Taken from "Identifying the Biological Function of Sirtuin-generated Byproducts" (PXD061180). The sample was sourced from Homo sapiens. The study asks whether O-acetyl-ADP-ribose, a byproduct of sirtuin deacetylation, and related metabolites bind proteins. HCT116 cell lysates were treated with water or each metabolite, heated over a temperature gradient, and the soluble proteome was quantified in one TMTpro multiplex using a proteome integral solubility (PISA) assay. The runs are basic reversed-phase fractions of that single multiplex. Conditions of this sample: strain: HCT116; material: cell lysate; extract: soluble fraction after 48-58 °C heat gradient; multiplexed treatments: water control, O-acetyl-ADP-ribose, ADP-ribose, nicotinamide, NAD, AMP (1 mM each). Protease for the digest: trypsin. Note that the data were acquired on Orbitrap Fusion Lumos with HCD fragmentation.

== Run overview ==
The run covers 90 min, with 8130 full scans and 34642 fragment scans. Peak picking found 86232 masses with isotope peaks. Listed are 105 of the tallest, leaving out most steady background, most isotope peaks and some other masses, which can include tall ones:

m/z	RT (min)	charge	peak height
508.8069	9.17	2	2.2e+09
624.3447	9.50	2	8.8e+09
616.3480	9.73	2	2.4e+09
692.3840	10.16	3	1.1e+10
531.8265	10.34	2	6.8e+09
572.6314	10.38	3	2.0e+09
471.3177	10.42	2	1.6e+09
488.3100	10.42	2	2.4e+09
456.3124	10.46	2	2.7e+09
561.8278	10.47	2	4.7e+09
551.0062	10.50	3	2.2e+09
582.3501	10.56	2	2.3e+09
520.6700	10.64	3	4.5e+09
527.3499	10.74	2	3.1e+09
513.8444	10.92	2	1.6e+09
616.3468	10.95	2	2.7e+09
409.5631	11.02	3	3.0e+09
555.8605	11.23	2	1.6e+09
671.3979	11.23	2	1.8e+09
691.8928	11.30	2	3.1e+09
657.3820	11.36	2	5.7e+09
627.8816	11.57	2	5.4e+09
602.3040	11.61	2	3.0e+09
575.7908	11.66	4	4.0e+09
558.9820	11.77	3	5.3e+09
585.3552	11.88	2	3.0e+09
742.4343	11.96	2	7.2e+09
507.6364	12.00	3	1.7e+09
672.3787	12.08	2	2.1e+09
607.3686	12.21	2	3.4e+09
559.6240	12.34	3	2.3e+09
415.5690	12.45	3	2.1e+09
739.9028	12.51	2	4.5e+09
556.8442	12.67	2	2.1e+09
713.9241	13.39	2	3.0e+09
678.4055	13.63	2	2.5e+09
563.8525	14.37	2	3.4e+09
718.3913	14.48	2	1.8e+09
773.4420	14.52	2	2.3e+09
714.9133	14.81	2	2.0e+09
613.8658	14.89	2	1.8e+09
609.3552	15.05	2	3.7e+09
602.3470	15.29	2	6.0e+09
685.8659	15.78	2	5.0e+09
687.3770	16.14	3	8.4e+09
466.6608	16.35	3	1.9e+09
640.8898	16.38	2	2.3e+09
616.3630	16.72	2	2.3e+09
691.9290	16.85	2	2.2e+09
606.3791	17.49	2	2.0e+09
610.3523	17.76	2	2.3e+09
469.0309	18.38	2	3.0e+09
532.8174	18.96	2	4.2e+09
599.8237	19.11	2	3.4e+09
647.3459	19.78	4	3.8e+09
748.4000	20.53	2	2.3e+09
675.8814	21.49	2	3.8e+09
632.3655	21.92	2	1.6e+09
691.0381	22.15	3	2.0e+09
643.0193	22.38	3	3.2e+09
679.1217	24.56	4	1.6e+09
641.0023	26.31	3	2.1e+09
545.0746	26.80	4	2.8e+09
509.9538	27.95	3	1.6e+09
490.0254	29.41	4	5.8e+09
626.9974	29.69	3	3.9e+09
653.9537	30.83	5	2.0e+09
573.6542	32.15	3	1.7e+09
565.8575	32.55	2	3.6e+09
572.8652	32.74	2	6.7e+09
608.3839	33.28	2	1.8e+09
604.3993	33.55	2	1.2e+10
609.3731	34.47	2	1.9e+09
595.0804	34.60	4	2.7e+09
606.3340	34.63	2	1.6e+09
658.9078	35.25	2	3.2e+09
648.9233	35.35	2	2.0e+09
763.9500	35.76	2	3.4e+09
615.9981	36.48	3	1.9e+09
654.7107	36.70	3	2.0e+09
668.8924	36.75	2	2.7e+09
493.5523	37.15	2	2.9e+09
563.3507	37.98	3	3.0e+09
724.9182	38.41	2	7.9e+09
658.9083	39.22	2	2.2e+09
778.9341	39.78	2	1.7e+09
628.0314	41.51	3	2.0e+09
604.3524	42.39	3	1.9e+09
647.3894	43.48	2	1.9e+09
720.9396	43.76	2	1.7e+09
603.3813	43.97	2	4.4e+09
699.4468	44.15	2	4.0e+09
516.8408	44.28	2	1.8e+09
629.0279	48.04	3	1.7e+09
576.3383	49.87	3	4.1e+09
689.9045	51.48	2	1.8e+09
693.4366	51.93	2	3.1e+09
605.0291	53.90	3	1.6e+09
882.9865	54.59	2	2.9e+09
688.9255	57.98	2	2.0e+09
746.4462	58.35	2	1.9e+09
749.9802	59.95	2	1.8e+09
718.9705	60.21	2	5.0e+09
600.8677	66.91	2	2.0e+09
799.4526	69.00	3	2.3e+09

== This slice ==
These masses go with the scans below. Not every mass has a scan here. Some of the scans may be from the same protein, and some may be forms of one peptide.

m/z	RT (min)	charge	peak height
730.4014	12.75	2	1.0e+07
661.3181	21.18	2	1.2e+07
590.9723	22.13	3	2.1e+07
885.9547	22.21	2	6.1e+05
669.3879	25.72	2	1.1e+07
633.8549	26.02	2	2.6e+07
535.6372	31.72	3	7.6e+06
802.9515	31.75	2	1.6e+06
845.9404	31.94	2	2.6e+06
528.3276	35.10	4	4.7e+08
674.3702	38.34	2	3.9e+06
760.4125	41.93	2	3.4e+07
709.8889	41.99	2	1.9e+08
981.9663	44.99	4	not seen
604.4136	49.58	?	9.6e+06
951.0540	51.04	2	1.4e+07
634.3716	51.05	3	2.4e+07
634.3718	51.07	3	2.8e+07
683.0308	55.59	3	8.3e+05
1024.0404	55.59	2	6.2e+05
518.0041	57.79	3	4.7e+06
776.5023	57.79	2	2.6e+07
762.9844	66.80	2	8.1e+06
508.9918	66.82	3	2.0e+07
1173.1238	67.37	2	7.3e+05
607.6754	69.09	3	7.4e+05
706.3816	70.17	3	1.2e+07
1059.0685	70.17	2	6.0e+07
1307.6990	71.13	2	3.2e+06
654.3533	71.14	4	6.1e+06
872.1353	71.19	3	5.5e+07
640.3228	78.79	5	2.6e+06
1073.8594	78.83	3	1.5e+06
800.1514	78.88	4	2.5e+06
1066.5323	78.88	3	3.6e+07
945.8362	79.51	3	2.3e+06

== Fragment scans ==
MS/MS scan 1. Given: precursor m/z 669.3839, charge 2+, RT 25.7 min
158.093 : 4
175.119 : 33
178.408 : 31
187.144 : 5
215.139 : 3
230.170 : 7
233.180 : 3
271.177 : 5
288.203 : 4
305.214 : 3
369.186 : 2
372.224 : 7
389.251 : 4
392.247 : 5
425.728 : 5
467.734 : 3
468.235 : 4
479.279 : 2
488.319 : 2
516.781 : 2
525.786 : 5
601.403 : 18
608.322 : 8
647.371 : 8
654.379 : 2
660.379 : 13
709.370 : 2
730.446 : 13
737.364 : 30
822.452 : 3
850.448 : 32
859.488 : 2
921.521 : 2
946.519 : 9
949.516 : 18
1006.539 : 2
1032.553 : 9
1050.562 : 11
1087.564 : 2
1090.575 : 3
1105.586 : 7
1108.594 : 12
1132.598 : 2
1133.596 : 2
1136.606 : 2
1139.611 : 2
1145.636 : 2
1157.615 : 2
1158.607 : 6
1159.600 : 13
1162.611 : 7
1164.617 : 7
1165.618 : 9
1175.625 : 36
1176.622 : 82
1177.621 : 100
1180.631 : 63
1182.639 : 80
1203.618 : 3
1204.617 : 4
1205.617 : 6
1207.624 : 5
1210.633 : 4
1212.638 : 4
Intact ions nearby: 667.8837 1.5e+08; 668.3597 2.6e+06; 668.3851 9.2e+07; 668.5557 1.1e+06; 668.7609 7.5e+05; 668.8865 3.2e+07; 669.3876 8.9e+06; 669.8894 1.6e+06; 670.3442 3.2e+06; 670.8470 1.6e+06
Call: [+304.2071]-SSEELVTLR (very strong)
Explained peaks: 158.093 y1-NH3, 175.119 y1, 271.177 y2-NH3, 288.203 y2, 305.214 whole tag, 372.224 y3-NH3, 389.251 y3, 392.247 b1, 479.279 b2, 488.319 y4, 601.403 y5, 608.322 b3, 660.379 p-H2O(2+), 709.370 a4, 730.446 y6, 737.364 b4, 822.452 a5, 850.448 b5, 859.488 y7, 921.521 a6, 946.519 y8, 949.516 b6, 1032.553 b7-H2O, 1050.562 b7, 1145.636 b8-H2O

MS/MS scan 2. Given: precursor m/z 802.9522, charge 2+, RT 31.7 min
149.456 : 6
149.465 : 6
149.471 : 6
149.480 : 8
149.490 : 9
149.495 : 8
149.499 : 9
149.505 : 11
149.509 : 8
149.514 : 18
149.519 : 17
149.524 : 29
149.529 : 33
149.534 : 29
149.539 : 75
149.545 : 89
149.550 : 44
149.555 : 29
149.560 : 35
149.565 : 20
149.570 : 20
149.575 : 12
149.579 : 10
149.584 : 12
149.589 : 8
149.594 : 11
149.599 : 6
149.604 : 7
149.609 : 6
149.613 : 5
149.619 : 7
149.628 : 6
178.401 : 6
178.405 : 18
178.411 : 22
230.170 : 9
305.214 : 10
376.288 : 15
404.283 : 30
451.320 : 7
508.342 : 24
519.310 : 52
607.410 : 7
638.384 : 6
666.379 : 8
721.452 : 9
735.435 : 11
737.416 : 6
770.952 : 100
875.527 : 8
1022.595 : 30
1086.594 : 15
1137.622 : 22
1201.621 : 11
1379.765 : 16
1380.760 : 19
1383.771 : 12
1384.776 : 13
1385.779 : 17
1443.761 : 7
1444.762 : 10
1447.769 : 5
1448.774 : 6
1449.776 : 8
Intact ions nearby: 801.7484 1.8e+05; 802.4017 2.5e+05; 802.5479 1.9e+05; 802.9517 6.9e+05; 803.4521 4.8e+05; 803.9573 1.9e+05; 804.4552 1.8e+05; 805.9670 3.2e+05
Call: [+304.2071]-VN[+0.9840]FAM[+15.9949]NVGK[+304.2071] (very strong)
Explained peaks: 305.214 whole tag, 376.288 a1, 404.283 b1, 451.320 y1, 508.342 y2, 519.310 b2, 607.410 y3, 638.384 a3, 666.379 b3, 721.452 y4, 737.416 b4, 770.952 p-CH4SO(2+), 875.527 y6-CH4SO, 1022.595 y7-CH4SO, 1086.594 y7, 1137.622 y8-CH4SO, 1201.621 y8

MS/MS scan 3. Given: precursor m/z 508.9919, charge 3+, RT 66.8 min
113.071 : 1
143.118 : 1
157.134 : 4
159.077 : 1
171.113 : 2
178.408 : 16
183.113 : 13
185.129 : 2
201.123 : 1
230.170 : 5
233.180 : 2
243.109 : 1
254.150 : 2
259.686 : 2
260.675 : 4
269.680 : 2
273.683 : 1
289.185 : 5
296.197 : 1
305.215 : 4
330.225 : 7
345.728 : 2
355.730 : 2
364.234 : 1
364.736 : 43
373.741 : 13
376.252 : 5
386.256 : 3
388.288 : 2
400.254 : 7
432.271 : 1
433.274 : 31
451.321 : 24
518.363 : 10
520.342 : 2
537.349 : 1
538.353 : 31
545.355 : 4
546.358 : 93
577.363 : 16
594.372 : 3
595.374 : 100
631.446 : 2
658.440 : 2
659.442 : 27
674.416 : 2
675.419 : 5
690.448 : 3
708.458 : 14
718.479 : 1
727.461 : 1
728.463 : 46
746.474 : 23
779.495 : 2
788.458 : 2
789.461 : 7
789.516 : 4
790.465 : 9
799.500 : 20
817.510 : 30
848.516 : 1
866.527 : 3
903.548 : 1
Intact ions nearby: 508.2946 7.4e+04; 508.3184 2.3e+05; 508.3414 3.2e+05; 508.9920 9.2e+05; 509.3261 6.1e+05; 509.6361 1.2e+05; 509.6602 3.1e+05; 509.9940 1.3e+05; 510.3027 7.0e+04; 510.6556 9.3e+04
Call: [+304.2071]-AGILSALGSK[+304.2071] (very strong)
Explained peaks: 143.118 int(GI-CO), 157.134 int(AL-CO), 159.077 int(SA), 171.113 int(GI), 183.113 int(LS-H2O), 185.129 int(AL), 201.123 int(LS), 260.675 y2-H2O(2+), 269.680 y2(2+), 289.185 y3-H2O(2+), 305.215 whole tag, 345.728 y4-H2O(2+), 376.252 b1, 433.274 b2, 451.321 y1, 518.363 a3, 520.342 y2-H2O, 538.353 y2, 546.358 b3, 577.363 y3-H2O, 595.374 y3, 631.446 a4, 659.442 b4, 690.448 y4-H2O, 708.458 y4, 718.479 a5, 728.463 b5-H2O, 746.474 b5, 779.495 y5, 789.516 a6, 799.500 b6-H2O, 817.510 b6, 848.516 y6-H2O, 866.527 y6

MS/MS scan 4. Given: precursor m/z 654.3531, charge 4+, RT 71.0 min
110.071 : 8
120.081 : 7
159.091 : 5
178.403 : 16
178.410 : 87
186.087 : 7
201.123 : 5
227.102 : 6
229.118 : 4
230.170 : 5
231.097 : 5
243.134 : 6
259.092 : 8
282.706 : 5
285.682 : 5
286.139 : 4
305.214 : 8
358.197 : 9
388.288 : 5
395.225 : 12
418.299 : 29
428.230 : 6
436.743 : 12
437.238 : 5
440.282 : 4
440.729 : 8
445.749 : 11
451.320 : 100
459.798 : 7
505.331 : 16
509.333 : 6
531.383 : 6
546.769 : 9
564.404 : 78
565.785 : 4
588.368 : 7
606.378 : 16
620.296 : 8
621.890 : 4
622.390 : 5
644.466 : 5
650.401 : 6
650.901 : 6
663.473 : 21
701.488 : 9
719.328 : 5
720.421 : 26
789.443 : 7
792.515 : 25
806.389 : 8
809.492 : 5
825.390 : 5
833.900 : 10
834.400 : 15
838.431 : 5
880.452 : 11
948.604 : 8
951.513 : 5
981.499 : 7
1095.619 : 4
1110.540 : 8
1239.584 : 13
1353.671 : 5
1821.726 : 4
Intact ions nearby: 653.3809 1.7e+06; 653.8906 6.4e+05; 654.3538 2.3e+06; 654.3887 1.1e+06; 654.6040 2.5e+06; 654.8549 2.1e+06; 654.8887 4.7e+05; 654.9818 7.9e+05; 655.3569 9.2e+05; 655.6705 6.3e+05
Call: [+304.2071]-ISTNC[+57.0215]TEELENAGVEVLK[+304.2071] (very strong)
Explained peaks: 186.087 int(NA), 201.123 int(VE-CO), 229.118 int(VE), 231.097 int(TE), 243.134 int(EL), 259.092 int(EE), 282.706 y2(2+), 286.139 int(GVE), 305.214 whole tag, 418.299 b1, 451.320 y1, 505.331 b2, 564.404 y2, 588.368 b3-H2O, 606.378 b3, 663.473 y3, 720.421 b4, 792.515 y4, 880.452 b5, 948.604 y6, 981.499 b6, 1110.540 b7, 1239.584 b8

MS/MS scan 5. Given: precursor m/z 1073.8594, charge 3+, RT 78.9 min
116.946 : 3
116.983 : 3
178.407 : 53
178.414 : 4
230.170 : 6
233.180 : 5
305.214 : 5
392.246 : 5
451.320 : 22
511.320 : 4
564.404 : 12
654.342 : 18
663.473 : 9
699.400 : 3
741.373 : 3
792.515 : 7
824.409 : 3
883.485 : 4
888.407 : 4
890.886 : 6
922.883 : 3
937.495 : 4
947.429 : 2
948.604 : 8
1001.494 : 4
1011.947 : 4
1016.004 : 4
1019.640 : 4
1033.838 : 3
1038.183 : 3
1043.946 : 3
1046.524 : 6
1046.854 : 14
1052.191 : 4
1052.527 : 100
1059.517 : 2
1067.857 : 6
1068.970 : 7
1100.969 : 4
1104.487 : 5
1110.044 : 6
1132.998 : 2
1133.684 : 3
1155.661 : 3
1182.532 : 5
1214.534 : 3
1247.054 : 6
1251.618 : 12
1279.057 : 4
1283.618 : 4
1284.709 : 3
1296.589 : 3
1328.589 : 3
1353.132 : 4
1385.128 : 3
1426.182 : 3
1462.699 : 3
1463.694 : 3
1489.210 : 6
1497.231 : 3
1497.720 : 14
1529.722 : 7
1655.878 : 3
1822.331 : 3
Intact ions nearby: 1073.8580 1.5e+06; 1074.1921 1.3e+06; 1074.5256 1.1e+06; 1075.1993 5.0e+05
Call: unassigned

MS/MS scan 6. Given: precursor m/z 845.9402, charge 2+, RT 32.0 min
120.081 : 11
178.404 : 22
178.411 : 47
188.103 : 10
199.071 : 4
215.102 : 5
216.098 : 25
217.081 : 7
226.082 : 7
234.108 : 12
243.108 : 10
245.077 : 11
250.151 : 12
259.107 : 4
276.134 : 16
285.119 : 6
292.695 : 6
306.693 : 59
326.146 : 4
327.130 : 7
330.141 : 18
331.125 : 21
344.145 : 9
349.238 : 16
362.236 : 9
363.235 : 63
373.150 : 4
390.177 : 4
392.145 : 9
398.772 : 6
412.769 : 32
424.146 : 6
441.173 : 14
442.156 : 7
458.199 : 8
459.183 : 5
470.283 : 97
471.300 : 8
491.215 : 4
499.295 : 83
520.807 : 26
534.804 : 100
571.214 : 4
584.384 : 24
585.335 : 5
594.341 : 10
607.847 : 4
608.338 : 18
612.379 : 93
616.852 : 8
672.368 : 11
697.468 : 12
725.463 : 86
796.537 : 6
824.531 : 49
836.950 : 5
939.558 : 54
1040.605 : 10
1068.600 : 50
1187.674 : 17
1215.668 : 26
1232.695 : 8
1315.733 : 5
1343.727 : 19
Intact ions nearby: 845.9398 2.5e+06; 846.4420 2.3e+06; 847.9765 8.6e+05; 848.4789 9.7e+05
Call: [+304.2071]-GHIIVDEFQNTN (very strong)
Explained peaks: 120.081 immonium F, 215.102 int(VD), 216.098 y2-H2O, 217.081 y2-NH3, 234.108 y2, 243.108 int(QN), 245.077 int(DE), 276.134 int(FQ), 330.141 y3-H2O, 331.125 y3-NH3, 344.145 int(VDE), 362.236 b1, 390.177 int(FQN), 392.145 int(DEF), 458.199 y4-H2O, 459.183 y4-NH3, 470.283 b6(2+), 471.300 a2, 491.215 int(VDEF), 499.295 b2, 534.804 b7(2+), 584.384 a3, 608.338 b8(2+), 612.379 b3, 672.368 b9(2+), 697.468 a4, 725.463 b4, 796.537 a5, 824.531 b5, 939.558 b6, 1040.605 a7, 1068.600 b7, 1187.674 a8, 1215.668 b8, 1315.733 a9, 1343.727 b9

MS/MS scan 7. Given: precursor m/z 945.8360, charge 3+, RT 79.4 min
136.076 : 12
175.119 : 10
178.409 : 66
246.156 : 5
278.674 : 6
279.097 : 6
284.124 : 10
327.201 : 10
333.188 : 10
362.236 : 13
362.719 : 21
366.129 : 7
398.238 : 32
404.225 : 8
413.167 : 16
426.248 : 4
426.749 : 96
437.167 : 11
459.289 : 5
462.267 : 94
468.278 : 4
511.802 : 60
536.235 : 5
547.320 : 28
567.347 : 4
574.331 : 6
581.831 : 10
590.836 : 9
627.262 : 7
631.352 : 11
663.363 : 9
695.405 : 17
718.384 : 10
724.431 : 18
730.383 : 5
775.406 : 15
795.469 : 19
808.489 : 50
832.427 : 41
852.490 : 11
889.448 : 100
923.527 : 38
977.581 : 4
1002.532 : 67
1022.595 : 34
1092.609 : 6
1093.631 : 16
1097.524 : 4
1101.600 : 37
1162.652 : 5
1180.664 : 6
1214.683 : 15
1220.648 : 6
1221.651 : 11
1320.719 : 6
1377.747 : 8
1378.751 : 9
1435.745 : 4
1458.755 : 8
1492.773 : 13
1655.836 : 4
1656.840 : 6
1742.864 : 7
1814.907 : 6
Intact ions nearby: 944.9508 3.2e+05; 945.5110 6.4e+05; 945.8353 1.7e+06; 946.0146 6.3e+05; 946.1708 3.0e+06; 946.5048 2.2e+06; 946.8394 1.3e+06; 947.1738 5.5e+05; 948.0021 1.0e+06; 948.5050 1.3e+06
Call: [+304.2071]-GPPPAAGAVASYDYLVIGGGSGGLASAR (very strong)
Explained peaks: 136.076 immonium Y, 175.119 y1, 246.156 y2, 279.097 int(YD), 327.201 int(VIGG), 333.188 y3, 362.236 b1, 366.129 int(SYD), 404.225 y4, 437.167 int(ASYD), 459.289 b2, 574.331 y6, 631.352 y7, 718.384 y8, 724.431 b5, 775.406 y9, 795.469 b6, 832.427 y10, 852.490 b7, 889.448 y11, 923.527 b8, 1002.532 y12, 1022.595 b9, 1093.631 b10, 1101.600 y13, 1162.652 b11-H2O, 1180.664 b11, 1214.683 y14, 1377.747 y15, 1378.751 y15 13C, 1458.755 b13, 1492.773 y16, 1655.836 y17, 1656.840 y17 13C, 1742.864 y18

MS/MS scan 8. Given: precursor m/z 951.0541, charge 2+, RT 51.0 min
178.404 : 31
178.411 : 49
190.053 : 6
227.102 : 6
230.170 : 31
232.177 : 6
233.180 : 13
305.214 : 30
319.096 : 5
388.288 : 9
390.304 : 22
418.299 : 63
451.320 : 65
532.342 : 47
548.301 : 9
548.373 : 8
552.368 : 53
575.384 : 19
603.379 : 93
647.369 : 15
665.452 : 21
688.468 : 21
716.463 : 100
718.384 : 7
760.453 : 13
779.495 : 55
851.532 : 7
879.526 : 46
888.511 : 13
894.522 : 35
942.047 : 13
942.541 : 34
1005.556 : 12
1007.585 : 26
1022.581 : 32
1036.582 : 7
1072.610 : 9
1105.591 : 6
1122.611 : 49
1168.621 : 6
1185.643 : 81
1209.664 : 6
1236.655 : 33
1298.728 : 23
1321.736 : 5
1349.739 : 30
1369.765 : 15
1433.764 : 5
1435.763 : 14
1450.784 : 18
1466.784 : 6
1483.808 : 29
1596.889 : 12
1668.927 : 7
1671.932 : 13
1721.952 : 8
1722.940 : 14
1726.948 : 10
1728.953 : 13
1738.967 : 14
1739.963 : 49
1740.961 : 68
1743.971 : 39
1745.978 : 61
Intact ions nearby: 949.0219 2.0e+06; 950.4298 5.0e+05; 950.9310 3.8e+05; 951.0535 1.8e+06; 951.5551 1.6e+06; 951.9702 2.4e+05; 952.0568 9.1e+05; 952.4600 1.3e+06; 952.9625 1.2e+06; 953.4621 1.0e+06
Call: [+304.2071]-LNAIYQN[+0.9840]NLTK[+304.2071] (very strong)
Explained peaks: 305.214 whole tag, 390.304 a1, 418.299 b1, 451.320 y1, 532.342 b2, 552.368 y2, 575.384 a3, 603.379 b3, 665.452 y3, 688.468 a4, 716.463 b4, 779.495 y4, 851.532 a5, 879.526 b5, 894.522 y5, 942.047 p-H2O(2+), 942.541 p-NH3(2+), 1005.556 y6-NH3, 1007.585 b6, 1022.581 y6, 1105.591 b7-NH3, 1122.611 b7, 1168.621 y7-NH3, 1185.643 y7, 1236.655 b8, 1298.728 y8, 1321.736 a9, 1349.739 b9, 1369.765 y9, 1433.764 b10-NH3, 1450.784 b10, 1466.784 y10-NH3, 1483.808 y10

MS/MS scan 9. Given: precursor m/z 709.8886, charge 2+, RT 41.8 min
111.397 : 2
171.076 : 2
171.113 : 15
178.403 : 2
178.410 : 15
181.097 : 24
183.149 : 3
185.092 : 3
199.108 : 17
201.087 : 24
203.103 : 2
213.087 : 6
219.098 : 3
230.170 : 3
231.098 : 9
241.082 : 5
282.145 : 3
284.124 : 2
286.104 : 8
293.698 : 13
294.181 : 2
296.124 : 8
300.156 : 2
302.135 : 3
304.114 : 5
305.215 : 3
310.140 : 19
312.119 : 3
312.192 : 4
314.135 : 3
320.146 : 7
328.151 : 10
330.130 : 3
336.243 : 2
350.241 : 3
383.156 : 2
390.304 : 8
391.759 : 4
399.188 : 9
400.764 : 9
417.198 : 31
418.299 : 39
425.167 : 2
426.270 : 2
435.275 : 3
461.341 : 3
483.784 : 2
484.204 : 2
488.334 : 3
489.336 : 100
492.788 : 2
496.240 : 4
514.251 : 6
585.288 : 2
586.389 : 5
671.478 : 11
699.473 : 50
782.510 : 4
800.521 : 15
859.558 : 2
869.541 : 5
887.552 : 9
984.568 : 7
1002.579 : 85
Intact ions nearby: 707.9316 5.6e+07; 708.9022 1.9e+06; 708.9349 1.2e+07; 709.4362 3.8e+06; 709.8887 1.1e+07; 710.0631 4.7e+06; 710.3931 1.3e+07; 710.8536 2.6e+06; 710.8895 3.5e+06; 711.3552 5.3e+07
Call: [+304.2071]-LAPITSDPTEA (very strong)
Explained peaks: 171.113 int(PT-CO), 181.097 int(PT-H2O), 185.092 int(DP-CO), 199.108 int(PT), 201.087 y2-H2O, 203.103 int(TE-CO), 213.087 int(DP), 219.098 y2, 231.098 int(TE), 286.104 int(TSD-H2O), 294.181 int(PIT-H2O), 296.124 int(DPT-H2O), 302.135 y3-H2O, 304.114 int(TSD), 305.215 whole tag, 310.140 int(PTE-H2O), 312.192 int(PIT), 314.135 int(DPT), 320.146 y3, 328.151 int(PTE), 390.304 a1, 399.188 y4-H2O, 417.198 y4, 418.299 b1, 461.341 a2, 489.336 b2, 514.251 int(PITSD), 586.389 b3, 671.478 a4, 699.473 b4, 782.510 b5-H2O, 800.521 b5, 859.558 a6, 869.541 b6-H2O, 887.552 b6, 984.568 b7-H2O, 1002.579 b7

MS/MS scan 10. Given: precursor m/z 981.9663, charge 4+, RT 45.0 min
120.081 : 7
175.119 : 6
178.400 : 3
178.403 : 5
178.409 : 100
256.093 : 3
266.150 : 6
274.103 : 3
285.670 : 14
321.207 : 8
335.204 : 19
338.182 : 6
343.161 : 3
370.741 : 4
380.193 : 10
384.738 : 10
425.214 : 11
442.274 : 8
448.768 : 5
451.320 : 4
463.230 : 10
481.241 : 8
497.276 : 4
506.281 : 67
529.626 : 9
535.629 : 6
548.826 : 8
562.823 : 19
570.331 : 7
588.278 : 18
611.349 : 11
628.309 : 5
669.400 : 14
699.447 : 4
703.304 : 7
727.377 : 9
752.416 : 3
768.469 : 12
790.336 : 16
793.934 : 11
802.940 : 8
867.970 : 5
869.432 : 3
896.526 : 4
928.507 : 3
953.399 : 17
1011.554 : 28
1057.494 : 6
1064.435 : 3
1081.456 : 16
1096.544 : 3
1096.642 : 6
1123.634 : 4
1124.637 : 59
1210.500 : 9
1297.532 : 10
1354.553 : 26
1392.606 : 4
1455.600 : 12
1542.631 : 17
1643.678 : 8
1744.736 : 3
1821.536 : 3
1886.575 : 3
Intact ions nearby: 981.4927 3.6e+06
Call: [+304.2071]-HQVVQDLPPANTFVGTGDTTSTGSEQYSDYSYR (very strong)
Explained peaks: 120.081 immonium F, 175.119 y1, 256.093 int(TGD-H2O), 266.150 int(PPA), 274.103 int(TGD), 285.670 b2(2+), 335.204 b3(2+), 338.182 y2, 343.161 int(VQD), 380.193 int(PPAN), 384.738 b4(2+), 425.214 y3, 442.274 b1, 448.768 b5(2+), 481.241 int(PPANT), 497.276 b6-H2O(2+), 506.281 b6(2+), 562.823 b7(2+), 570.331 b2, 588.278 y4, 611.349 b8(2+), 628.309 int(PPANTF), 669.400 b3, 703.304 y5, 752.416 b11(2+), 768.469 b4, 790.336 y6, 793.934 b12-H2O(2+), 802.940 b12(2+), 896.526 b5, 953.399 y7, 1011.554 b6, 1064.435 y8-NH3, 1081.456 y8, 1096.642 a7, 1124.637 b7, 1210.500 y9, 1297.532 y10, 1354.553 y11, 1392.606 y26-NH3(2+), 1455.600 y12, 1542.631 y13, 1643.678 y14, 1744.736 y15

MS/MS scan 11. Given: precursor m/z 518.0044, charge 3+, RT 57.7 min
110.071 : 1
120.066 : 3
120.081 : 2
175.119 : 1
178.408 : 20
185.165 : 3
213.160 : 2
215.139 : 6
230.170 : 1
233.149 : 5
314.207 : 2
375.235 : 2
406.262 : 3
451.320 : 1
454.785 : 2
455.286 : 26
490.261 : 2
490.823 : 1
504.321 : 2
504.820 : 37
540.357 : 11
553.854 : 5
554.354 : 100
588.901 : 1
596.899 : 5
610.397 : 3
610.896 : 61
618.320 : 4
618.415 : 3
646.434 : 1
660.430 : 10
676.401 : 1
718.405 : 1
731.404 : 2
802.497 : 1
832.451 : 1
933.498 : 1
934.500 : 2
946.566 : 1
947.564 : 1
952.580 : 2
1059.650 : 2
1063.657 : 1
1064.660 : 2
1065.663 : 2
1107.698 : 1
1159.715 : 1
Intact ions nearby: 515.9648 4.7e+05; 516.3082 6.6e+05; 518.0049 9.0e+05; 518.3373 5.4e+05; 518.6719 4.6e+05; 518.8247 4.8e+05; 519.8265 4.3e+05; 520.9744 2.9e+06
Call: [+304.2071]-K[+304.2071]GDVVIVLT (very strong)
Explained peaks: 120.066 y1, 185.165 int(VI-CO), 213.160 int(VI), 215.139 y2-H2O, 233.149 y2, 314.207 y3-H2O, 455.286 b3(2+), 504.820 b4(2+), 554.354 b5(2+), 610.896 b6(2+), 660.430 b7(2+), 1107.698 b5

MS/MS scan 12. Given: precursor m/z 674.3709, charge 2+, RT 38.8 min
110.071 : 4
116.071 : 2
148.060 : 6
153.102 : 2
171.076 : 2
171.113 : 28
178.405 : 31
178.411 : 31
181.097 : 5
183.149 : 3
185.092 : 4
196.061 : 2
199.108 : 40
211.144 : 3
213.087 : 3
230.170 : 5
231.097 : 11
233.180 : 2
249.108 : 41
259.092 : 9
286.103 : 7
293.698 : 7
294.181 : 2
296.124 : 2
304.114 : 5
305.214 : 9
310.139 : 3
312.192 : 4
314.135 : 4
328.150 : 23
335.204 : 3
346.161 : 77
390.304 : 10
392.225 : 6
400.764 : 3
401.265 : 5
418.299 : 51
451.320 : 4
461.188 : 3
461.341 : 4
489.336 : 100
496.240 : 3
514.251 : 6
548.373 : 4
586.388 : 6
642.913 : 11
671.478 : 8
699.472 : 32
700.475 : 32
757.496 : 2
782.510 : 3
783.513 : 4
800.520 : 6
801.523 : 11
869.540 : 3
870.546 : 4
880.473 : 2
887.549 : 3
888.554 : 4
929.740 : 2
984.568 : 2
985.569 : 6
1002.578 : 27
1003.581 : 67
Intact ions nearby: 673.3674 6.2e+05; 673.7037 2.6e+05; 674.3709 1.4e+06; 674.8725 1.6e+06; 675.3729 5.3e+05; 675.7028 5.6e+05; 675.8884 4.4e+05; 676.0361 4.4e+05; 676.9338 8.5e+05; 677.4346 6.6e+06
Against scan 9, the neutral mass is about 71.04 Da lighter. The peaks in common include scan 9's b1, b2, b3, b4, b5, b6 and b7. Shifted by that mass: that scan's y2 to 148.060 (y1 here), y3 to 249.108 (y2 here), y4 to 346.161 (y3 here).
Call: [+304.2071]-LAPITSDPTE (very strong)
Explained peaks: 148.060 y1, 171.113 int(PT-CO), 181.097 int(PT-H2O), 183.149 int(PI-CO), 185.092 int(DP-CO), 199.108 int(PT), 211.144 int(PI), 213.087 int(DP), 231.097 y2-H2O, 249.108 y2, 286.103 int(TSD-H2O), 294.181 int(PIT-H2O), 296.124 int(DPT-H2O), 304.114 int(TSD), 305.214 whole tag, 312.192 int(PIT), 314.135 int(DPT), 328.150 y3-H2O, 346.161 y3, 390.304 a1, 418.299 b1, 461.188 y4, 461.341 a2, 489.336 b2, 514.251 int(PITSD), 586.388 b3, 671.478 a4, 699.472 b4, 782.510 b5-H2O, 800.520 b5, 869.540 b6-H2O, 887.549 b6, 984.568 b7-H2O, 1002.578 b7

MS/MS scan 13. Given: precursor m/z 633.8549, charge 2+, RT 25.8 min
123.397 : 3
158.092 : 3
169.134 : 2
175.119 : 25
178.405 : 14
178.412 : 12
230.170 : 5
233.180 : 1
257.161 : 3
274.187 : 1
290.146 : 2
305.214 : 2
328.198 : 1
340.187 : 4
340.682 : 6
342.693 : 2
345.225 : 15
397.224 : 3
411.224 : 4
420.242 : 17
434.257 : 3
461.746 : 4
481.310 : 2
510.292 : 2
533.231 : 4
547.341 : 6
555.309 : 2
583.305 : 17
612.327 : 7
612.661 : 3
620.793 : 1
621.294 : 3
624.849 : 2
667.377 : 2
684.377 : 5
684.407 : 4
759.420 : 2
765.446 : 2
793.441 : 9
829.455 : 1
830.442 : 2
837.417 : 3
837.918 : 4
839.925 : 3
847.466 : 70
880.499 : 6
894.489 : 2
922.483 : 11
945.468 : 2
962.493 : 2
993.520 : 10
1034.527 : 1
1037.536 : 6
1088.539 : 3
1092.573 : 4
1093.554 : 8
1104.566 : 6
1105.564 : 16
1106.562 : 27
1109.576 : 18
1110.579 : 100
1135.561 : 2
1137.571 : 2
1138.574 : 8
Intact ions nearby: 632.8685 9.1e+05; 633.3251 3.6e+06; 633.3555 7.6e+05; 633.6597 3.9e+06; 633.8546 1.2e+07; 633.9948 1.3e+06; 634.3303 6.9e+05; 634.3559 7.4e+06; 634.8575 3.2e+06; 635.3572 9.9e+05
Call: [+304.2071]-DYPLEAVR (very strong)
Explained peaks: 158.092 y1-NH3, 175.119 y1, 257.161 y2-NH3, 274.187 y2, 305.214 whole tag, 328.198 y3-NH3, 340.187 int(PLE), 345.225 y3, 411.224 int(PLEA), 420.242 b1, 510.292 int(PLEAV), 555.309 a2, 583.305 b2, 624.849 p-H2O(2+), 667.377 y6-NH3, 684.407 y6, 765.446 a4, 793.441 b4, 829.455 y7-H2O, 830.442 y7-NH3, 847.466 y7, 894.489 a5, 922.483 b5, 993.520 b6

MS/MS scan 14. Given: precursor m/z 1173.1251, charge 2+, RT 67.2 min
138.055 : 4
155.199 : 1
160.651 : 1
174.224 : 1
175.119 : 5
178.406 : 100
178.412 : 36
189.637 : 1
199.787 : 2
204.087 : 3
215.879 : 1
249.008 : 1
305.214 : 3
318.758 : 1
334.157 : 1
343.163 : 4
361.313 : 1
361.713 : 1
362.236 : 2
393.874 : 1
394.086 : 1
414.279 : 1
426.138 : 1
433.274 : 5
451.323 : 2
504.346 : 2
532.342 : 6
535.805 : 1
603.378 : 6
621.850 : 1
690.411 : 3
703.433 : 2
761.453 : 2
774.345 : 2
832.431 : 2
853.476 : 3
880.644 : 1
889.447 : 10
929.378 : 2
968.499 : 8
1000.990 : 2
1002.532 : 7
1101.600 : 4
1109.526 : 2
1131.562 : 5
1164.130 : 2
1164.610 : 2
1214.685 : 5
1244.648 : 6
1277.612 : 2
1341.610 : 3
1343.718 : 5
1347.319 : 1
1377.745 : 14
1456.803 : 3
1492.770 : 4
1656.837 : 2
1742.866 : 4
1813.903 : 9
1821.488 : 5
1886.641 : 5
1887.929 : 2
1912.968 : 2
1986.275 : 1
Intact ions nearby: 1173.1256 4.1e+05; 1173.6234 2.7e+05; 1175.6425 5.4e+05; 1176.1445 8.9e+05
Compared with scan 7, this peptide measures about 490.25 Da lighter. The peaks in common include scan 7's y10, y11, y12, y13, y14, y15, y16 and y18. Shifted by that mass: scan 7's b8 to 433.274 (b2 here), b9 to 532.342 (b3 here), b10 to 603.378 (b4 here), b11 to 690.411 (b5 here), b13 to 968.499 (b7 here).
Call: [+304.2071]-GAVASYDYLVIGGGSGGLASAR (very strong)
Explained peaks: 175.119 y1, 305.214 whole tag, 362.236 b1, 433.274 b2, 504.346 a3, 532.342 b3, 603.378 b4, 690.411 b5, 832.431 y10, 853.476 b6, 889.447 y11, 968.499 b7, 1002.532 y12, 1101.600 y13, 1131.562 b8, 1164.610 p-NH3(2+), 1214.685 y14, 1244.648 b9, 1343.718 b10, 1377.745 y15, 1456.803 b11, 1492.770 y16, 1742.866 y18, 1813.903 y19, 1912.968 y20

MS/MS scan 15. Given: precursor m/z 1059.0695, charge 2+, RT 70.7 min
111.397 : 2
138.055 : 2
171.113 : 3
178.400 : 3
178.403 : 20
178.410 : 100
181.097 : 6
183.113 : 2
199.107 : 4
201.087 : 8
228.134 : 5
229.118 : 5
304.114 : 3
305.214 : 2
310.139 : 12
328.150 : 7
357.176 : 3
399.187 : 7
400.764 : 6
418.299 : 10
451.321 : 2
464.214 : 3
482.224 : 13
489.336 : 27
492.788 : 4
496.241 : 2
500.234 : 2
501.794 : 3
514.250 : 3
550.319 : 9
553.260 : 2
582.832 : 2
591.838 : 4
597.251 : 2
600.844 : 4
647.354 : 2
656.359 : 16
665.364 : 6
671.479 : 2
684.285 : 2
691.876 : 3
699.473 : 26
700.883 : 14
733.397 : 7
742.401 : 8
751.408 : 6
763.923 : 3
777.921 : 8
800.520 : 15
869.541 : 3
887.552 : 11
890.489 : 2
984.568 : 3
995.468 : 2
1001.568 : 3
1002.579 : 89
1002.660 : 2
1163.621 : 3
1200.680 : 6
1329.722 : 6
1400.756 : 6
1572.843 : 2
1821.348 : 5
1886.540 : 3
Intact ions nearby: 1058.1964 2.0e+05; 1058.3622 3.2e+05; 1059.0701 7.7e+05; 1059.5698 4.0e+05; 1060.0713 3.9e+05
Compared with scan 9, this peptide measures about 698.36 Da heavier. Recurring here: scan 9's b1, b2, b4, b5, b6 and b7.
Call: [+304.2071]-LAPITSDPTEATAVGAVEA (very strong)
Explained peaks: 201.087 y2-H2O, 228.134 int(AVG), 304.114 int(TSD), 305.214 whole tag, 310.139 int(PTE-H2O), 328.150 int(PTE), 357.176 int(GAVE), 399.187 int(PTEA), 418.299 b1, 489.336 b2, 500.234 int(PTEAT), 514.250 int(PITSD), 671.479 a4, 699.473 b4, 800.520 b5, 869.541 b6-H2O, 887.552 b6, 984.568 b7-H2O, 1002.579 b7, 1200.680 b9, 1329.722 b10, 1400.756 b11, 1572.843 b13

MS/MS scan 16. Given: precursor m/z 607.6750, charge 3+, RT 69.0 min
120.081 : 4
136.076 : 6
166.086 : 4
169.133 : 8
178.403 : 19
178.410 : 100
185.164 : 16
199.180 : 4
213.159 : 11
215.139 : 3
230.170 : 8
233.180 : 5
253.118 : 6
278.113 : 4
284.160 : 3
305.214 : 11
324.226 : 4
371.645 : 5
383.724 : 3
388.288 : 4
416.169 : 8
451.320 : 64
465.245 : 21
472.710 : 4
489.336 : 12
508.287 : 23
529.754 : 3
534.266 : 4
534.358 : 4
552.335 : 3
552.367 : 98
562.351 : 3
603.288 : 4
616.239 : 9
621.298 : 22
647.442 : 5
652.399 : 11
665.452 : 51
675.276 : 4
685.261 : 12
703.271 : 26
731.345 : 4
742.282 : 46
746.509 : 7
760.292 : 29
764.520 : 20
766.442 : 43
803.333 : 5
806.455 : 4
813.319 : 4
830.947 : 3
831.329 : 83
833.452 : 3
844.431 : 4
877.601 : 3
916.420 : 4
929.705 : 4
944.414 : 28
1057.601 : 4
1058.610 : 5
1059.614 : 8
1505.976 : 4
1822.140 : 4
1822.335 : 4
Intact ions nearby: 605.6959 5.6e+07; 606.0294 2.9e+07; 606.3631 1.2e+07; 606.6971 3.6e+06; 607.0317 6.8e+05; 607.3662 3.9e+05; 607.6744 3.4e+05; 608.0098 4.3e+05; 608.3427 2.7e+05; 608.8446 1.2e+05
Call: [+304.2071]-C[+57.0215]C[+47.9847]SGAIIVLTK[+304.2071] (strong)
Explained peaks: 185.164 int(IV-CO), 213.159 int(IV), 215.139 int(LT), 305.214 whole tag, 324.226 y3-H2O(2+), 451.320 y1, 465.245 b1, 534.358 y2-H2O, 552.367 y2, 616.239 b2, 647.442 y3-H2O, 665.452 y3, 675.276 a3, 685.261 b3-H2O, 703.271 b3, 742.282 b4-H2O, 746.509 y4-H2O, 760.292 b4, 764.520 y4, 803.333 a5, 813.319 b5-H2O, 831.329 b5, 877.601 y5, 916.420 a6, 944.414 b6

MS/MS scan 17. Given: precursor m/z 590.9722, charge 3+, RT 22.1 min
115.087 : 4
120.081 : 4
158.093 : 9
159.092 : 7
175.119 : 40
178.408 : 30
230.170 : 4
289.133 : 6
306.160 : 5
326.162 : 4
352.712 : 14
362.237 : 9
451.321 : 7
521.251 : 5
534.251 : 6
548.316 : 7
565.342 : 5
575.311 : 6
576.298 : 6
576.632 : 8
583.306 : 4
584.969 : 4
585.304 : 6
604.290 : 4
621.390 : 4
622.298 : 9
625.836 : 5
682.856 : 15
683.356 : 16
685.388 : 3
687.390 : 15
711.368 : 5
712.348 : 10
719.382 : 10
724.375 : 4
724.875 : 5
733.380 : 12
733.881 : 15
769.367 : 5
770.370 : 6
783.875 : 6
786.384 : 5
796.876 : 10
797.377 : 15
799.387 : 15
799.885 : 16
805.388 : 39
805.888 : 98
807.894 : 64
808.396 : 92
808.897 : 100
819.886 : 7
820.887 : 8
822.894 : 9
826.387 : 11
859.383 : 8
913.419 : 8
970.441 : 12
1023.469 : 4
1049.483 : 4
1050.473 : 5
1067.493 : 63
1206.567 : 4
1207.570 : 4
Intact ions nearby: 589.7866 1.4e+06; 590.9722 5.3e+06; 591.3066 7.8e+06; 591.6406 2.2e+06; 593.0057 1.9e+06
Call: [+304.2071]-GWRPGSGFTNTMR (very strong)
Explained peaks: 120.081 immonium F, 158.093 y1-NH3, 159.092 immonium W, 175.119 y1, 289.133 y2-NH3, 306.160 y2, 352.712 b3(2+), 362.237 b1, 521.251 y4, 534.251 y10(2+), 548.316 b2, 575.311 b8(2+), 584.969 p-H2O(3+), 585.304 p-H2O(3+) 13C, 604.290 y5-H2O, 622.298 y5, 625.836 b9(2+), 682.856 b10(2+), 683.356 b10(2+) 13C, 687.390 b3-NH3, 724.375 b11-H2O(2+), 724.875 b11-H2O(2+) 13C, 733.380 b11(2+), 733.881 b11(2+) 13C, 769.367 y6, 826.387 y7, 913.419 y8, 970.441 y9, 1049.483 y10-H2O, 1050.473 y10-NH3, 1067.493 y10, 1206.567 y11-NH3, 1207.570 y11-NH3 13C

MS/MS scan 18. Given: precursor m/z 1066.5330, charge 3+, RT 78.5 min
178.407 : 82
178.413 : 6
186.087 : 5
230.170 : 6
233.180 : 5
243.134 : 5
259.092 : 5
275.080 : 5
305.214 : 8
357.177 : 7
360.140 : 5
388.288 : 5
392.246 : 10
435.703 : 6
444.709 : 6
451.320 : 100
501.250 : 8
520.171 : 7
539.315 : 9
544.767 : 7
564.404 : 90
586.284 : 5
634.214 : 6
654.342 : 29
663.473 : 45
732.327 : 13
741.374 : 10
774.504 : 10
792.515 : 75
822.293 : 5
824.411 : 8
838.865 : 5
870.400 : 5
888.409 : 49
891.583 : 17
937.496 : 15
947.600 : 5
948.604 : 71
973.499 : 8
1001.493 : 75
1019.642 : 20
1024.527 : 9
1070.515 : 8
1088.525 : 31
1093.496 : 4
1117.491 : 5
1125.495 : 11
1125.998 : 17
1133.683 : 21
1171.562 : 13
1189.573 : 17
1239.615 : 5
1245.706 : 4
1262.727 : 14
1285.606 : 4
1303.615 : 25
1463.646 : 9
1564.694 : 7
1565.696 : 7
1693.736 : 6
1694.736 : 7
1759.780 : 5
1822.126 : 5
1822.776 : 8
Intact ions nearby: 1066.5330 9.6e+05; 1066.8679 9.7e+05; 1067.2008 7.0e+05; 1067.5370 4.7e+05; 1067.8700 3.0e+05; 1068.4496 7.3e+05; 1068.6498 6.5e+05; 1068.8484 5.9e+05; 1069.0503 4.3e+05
Against scan 4, the neutral mass is about 583.19 Da heavier. The peaks in common include scan 4's y1, y2, y3, y4 and y6. Shifted by that mass: that scan's b1 to 1001.493 (b6 here), b2 to 1088.525 (b7 here), b3 to 1189.573 (b8 here), b4 to 1303.615 (b9 here), b5 to 1463.646 (b10 here).
Call: [+304.2071]-SFDSM[+15.9949]ISTNC[+57.0215]TEELENAGVEVLK[+304.2071] (very strong)
Explained peaks: 186.087 int(NA), 243.134 int(EL), 259.092 int(EE), 275.080 int(NC[+57.0215]), 305.214 whole tag, 357.177 int(LEN), 360.140 int(TEE), 392.246 b1, 451.320 y1, 520.171 int(C[+57.0215]TEE), 539.315 b2, 564.404 y2, 654.342 b3, 663.473 y3, 741.374 b4, 774.504 y4-H2O, 792.515 y4, 824.411 b5-CH4SO, 870.400 b5-H2O, 888.409 b5, 891.583 y5, 937.496 b6-CH4SO, 948.604 y6, 973.499 a6, 1001.493 b6, 1019.642 y7, 1024.527 b7-CH4SO, 1070.515 b7-H2O, 1088.525 b7, 1133.683 y8, 1171.562 b8-H2O, 1189.573 b8, 1239.615 b9-CH4SO, 1245.706 y9-NH3, 1262.727 y9, 1285.606 b9-H2O, 1303.615 b9, 1463.646 b10, 1564.694 b11, 1565.696 b11 13C, 1693.736 b12, 1694.736 b12 13C, 1822.776 b13

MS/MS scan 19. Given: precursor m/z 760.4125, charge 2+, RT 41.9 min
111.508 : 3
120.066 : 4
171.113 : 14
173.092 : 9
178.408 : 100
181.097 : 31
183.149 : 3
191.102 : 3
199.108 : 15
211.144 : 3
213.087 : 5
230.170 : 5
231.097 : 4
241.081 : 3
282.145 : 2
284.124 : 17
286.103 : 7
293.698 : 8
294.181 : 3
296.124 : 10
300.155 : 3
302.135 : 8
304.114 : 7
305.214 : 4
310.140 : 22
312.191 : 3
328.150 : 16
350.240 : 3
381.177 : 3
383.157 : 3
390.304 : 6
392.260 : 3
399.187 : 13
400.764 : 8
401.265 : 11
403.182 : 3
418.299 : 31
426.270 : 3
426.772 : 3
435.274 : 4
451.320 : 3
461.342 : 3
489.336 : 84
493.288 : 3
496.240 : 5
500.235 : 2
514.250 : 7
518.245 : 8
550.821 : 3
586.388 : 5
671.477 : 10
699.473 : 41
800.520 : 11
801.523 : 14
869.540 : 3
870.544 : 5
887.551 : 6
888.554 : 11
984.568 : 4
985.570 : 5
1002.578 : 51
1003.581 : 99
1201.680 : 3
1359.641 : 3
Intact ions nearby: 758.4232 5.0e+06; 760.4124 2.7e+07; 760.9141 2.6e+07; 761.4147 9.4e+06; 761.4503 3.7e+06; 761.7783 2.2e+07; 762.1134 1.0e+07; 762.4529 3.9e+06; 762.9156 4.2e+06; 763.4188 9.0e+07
Relative to scan 9, the neutral mass is about 101.05 Da heavier. Shared peaks include scan 9's b1, b2, b3, b4, b5, b6 and b7. Moved by the same mass: that scan's y4 to 518.245 (y5 here).
Call: [+304.2071]-LAPITSDPTEAT (very strong)
Explained peaks: 120.066 y1, 173.092 y2-H2O, 191.102 y2, 286.103 int(TSD-H2O), 294.181 int(PIT-H2O), 302.135 y3-H2O, 304.114 int(TSD), 305.214 whole tag, 310.140 int(PTE-H2O), 312.191 int(PIT), 328.150 int(PTE), 390.304 a1, 399.187 int(PTEA), 403.182 y4-H2O, 418.299 b1, 461.342 a2, 489.336 b2, 500.235 y5-H2O, 514.250 int(PITSD), 518.245 y5, 586.388 b3, 671.477 a4, 699.473 b4, 800.520 b5, 869.540 b6-H2O, 887.551 b6, 984.568 b7-H2O, 1002.578 b7

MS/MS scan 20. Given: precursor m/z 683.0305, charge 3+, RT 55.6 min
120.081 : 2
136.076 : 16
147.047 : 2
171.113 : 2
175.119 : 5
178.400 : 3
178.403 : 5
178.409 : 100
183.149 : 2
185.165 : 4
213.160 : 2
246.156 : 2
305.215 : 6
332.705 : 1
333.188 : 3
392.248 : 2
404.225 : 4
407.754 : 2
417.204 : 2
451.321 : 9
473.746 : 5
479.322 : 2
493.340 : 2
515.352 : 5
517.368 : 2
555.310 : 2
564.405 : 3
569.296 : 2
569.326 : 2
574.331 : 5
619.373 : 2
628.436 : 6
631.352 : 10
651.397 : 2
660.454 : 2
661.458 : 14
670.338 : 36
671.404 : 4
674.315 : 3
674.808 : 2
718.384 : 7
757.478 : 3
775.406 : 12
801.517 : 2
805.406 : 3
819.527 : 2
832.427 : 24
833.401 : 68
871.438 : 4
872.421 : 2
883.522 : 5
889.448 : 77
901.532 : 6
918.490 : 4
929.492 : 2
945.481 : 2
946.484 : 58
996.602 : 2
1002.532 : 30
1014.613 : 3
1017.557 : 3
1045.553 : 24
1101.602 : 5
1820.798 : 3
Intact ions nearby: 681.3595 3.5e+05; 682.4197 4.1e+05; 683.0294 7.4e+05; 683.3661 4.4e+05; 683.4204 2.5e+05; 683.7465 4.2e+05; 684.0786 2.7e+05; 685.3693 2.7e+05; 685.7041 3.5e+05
Against scan 14, this peptide measures about 298.17 Da lighter. The peaks in common include that scan's y1, y10, y11, y12 and y13. Shifted by that mass: scan 14's b5 to 392.248 (b1 here), b6 to 555.310 (b2 here), b7 to 670.338 (b3 here), b8 to 833.401 (b4 here), b9 to 946.484 (b5 here).
Call: [+304.2071]-SYDYLVIGGGSGGLASAR (very strong)
Explained peaks: 136.076 immonium Y, 171.113 int(IG), 175.119 y1, 185.165 int(LV-CO), 213.160 int(LV), 246.156 y2, 305.215 whole tag, 333.188 y3, 392.248 b1, 404.225 y4, 555.310 b2, 574.331 y6, 631.352 y7, 670.338 b3, 718.384 y8, 775.406 y9, 805.406 a4, 832.427 y10, 833.401 b4, 871.438 y11-H2O, 872.421 y11-NH3, 889.448 y11, 918.490 a5, 946.484 b5, 1002.532 y12, 1017.557 a6, 1045.553 b6, 1101.602 y13

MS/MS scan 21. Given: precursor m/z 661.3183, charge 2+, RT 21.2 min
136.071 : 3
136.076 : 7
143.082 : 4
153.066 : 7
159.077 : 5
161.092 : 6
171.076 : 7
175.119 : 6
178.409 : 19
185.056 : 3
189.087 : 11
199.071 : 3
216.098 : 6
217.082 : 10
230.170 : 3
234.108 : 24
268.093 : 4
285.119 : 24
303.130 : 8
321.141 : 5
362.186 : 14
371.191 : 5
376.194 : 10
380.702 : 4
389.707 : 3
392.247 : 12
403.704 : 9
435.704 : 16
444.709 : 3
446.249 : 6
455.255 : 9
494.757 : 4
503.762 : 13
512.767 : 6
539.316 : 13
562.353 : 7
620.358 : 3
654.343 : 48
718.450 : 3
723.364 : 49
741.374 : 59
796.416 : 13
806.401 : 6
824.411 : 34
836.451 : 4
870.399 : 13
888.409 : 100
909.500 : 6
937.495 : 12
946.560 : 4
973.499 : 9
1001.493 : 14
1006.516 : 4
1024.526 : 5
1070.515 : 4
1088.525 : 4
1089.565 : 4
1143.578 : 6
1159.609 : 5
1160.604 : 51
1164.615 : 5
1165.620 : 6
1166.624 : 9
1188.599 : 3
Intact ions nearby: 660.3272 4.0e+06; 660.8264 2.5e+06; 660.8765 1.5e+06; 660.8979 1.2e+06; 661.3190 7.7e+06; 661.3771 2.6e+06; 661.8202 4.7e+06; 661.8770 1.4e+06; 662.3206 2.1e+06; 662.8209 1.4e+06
Compared with scan 18, the neutral mass is about 1875.96 Da lighter. The peaks in common include that scan's b1, b2, b3, b4, b5, b6 and b7.
Call: [+304.2071]-SFDSM[+15.9949]ISTN (very strong)
Explained peaks: 161.092 int(ST-CO), 171.076 int(ST-H2O), 189.087 int(ST), 216.098 y2-H2O, 217.082 y2-NH3, 234.108 y2, 303.130 y3-H2O, 321.141 y3, 392.247 b1, 539.316 b2, 654.343 b3, 723.364 b4-H2O, 741.374 b4, 824.411 b5-CH4SO, 870.399 b5-H2O, 888.409 b5, 937.495 b6-CH4SO, 973.499 a6, 1001.493 b6, 1024.526 b7-CH4SO, 1070.515 b7-H2O, 1088.525 b7

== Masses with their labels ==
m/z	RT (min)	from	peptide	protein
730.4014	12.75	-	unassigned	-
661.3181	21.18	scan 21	[+304.2071]-SFDSM[+15.9949]ISTN	GSR
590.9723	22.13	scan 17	[+304.2071]-GWRPGSGFTNTMR	PKM
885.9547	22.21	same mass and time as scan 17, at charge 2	[+304.2071]-GWRPGSGFTNTMR	PKM
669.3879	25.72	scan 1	[+304.2071]-SSEELVTLR	GSR
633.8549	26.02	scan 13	[+304.2071]-DYPLEAVR	PKM
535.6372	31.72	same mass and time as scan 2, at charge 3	[+304.2071]-VN[+0.9840]FAM[+15.9949]NVGK[+304.2071]	PKM
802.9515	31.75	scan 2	[+304.2071]-VN[+0.9840]FAM[+15.9949]NVGK[+304.2071]	PKM
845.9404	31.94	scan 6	[+304.2071]-GHIIVDEFQNTN	GSR
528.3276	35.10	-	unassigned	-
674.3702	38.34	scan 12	[+304.2071]-LAPITSDPTE	PKM
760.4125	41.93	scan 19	[+304.2071]-LAPITSDPTEAT	PKM
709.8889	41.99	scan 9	[+304.2071]-LAPITSDPTEA	PKM
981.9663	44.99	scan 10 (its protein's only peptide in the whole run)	[+304.2071]-HQVVQDLPPANTFVGTGDTTSTGSEQYSDYSYR	PCDH1 (rests on one peptide)
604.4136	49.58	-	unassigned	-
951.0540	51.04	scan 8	[+304.2071]-LNAIYQN[+0.9840]NLTK[+304.2071]	GSR
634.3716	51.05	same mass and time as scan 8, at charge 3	[+304.2071]-LNAIYQN[+0.9840]NLTK[+304.2071]	GSR
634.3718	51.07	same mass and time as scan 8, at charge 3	[+304.2071]-LNAIYQN[+0.9840]NLTK[+304.2071]	GSR
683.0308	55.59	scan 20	[+304.2071]-SYDYLVIGGGSGGLASAR	GSR
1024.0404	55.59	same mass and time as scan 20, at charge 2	[+304.2071]-SYDYLVIGGGSGGLASAR	GSR
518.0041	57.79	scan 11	[+304.2071]-K[+304.2071]GDVVIVLT	PKM
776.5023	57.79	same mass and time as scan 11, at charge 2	[+304.2071]-K[+304.2071]GDVVIVLT	PKM
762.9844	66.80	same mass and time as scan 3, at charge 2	[+304.2071]-AGILSALGSK[+304.2071]	GSR
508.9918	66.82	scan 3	[+304.2071]-AGILSALGSK[+304.2071]	GSR
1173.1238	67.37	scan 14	[+304.2071]-GAVASYDYLVIGGGSGGLASAR	GSR
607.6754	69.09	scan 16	[+304.2071]-C[+57.0215]C[+47.9847]SGAIIVLTK[+304.2071]	PKM
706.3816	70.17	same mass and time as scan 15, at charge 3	[+304.2071]-LAPITSDPTEATAVGAVEA	PKM
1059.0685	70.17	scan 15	[+304.2071]-LAPITSDPTEATAVGAVEA	PKM
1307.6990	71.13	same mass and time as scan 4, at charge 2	[+304.2071]-ISTNC[+57.0215]TEELENAGVEVLK[+304.2071]	GSR
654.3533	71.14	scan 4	[+304.2071]-ISTNC[+57.0215]TEELENAGVEVLK[+304.2071]	GSR
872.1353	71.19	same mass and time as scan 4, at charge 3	[+304.2071]-ISTNC[+57.0215]TEELENAGVEVLK[+304.2071]	GSR
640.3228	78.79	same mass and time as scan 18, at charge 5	[+304.2071]-SFDSM[+15.9949]ISTNC[+57.0215]TEELENAGVEVLK[+304.2071]	GSR
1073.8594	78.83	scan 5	unassigned	-
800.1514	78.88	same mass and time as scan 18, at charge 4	[+304.2071]-SFDSM[+15.9949]ISTNC[+57.0215]TEELENAGVEVLK[+304.2071]	GSR
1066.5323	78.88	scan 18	[+304.2071]-SFDSM[+15.9949]ISTNC[+57.0215]TEELENAGVEVLK[+304.2071]	GSR
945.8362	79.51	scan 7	[+304.2071]-GPPPAAGAVASYDYLVIGGGSGGLASAR	GSR

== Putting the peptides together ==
- Scans 1, 3, 4, 6, 7, 8, 14, 18, 20 and 21: 10 peptides of Glutathione reductase, mitochondrial (GSR, P00390). These scans cover residues 54-81, 154-164, 247-256, 269-291, 355-366 and 514-522 of its 522 residues.
- Scans 2, 9, 11, 12, 13, 15, 16, 17 and 19: 9 peptides of Pyruvate kinase PKM (PKM, P14618). These scans cover residues 369-376, 401-419, 423-433, 490-498 and 505-526 of its 531 residues.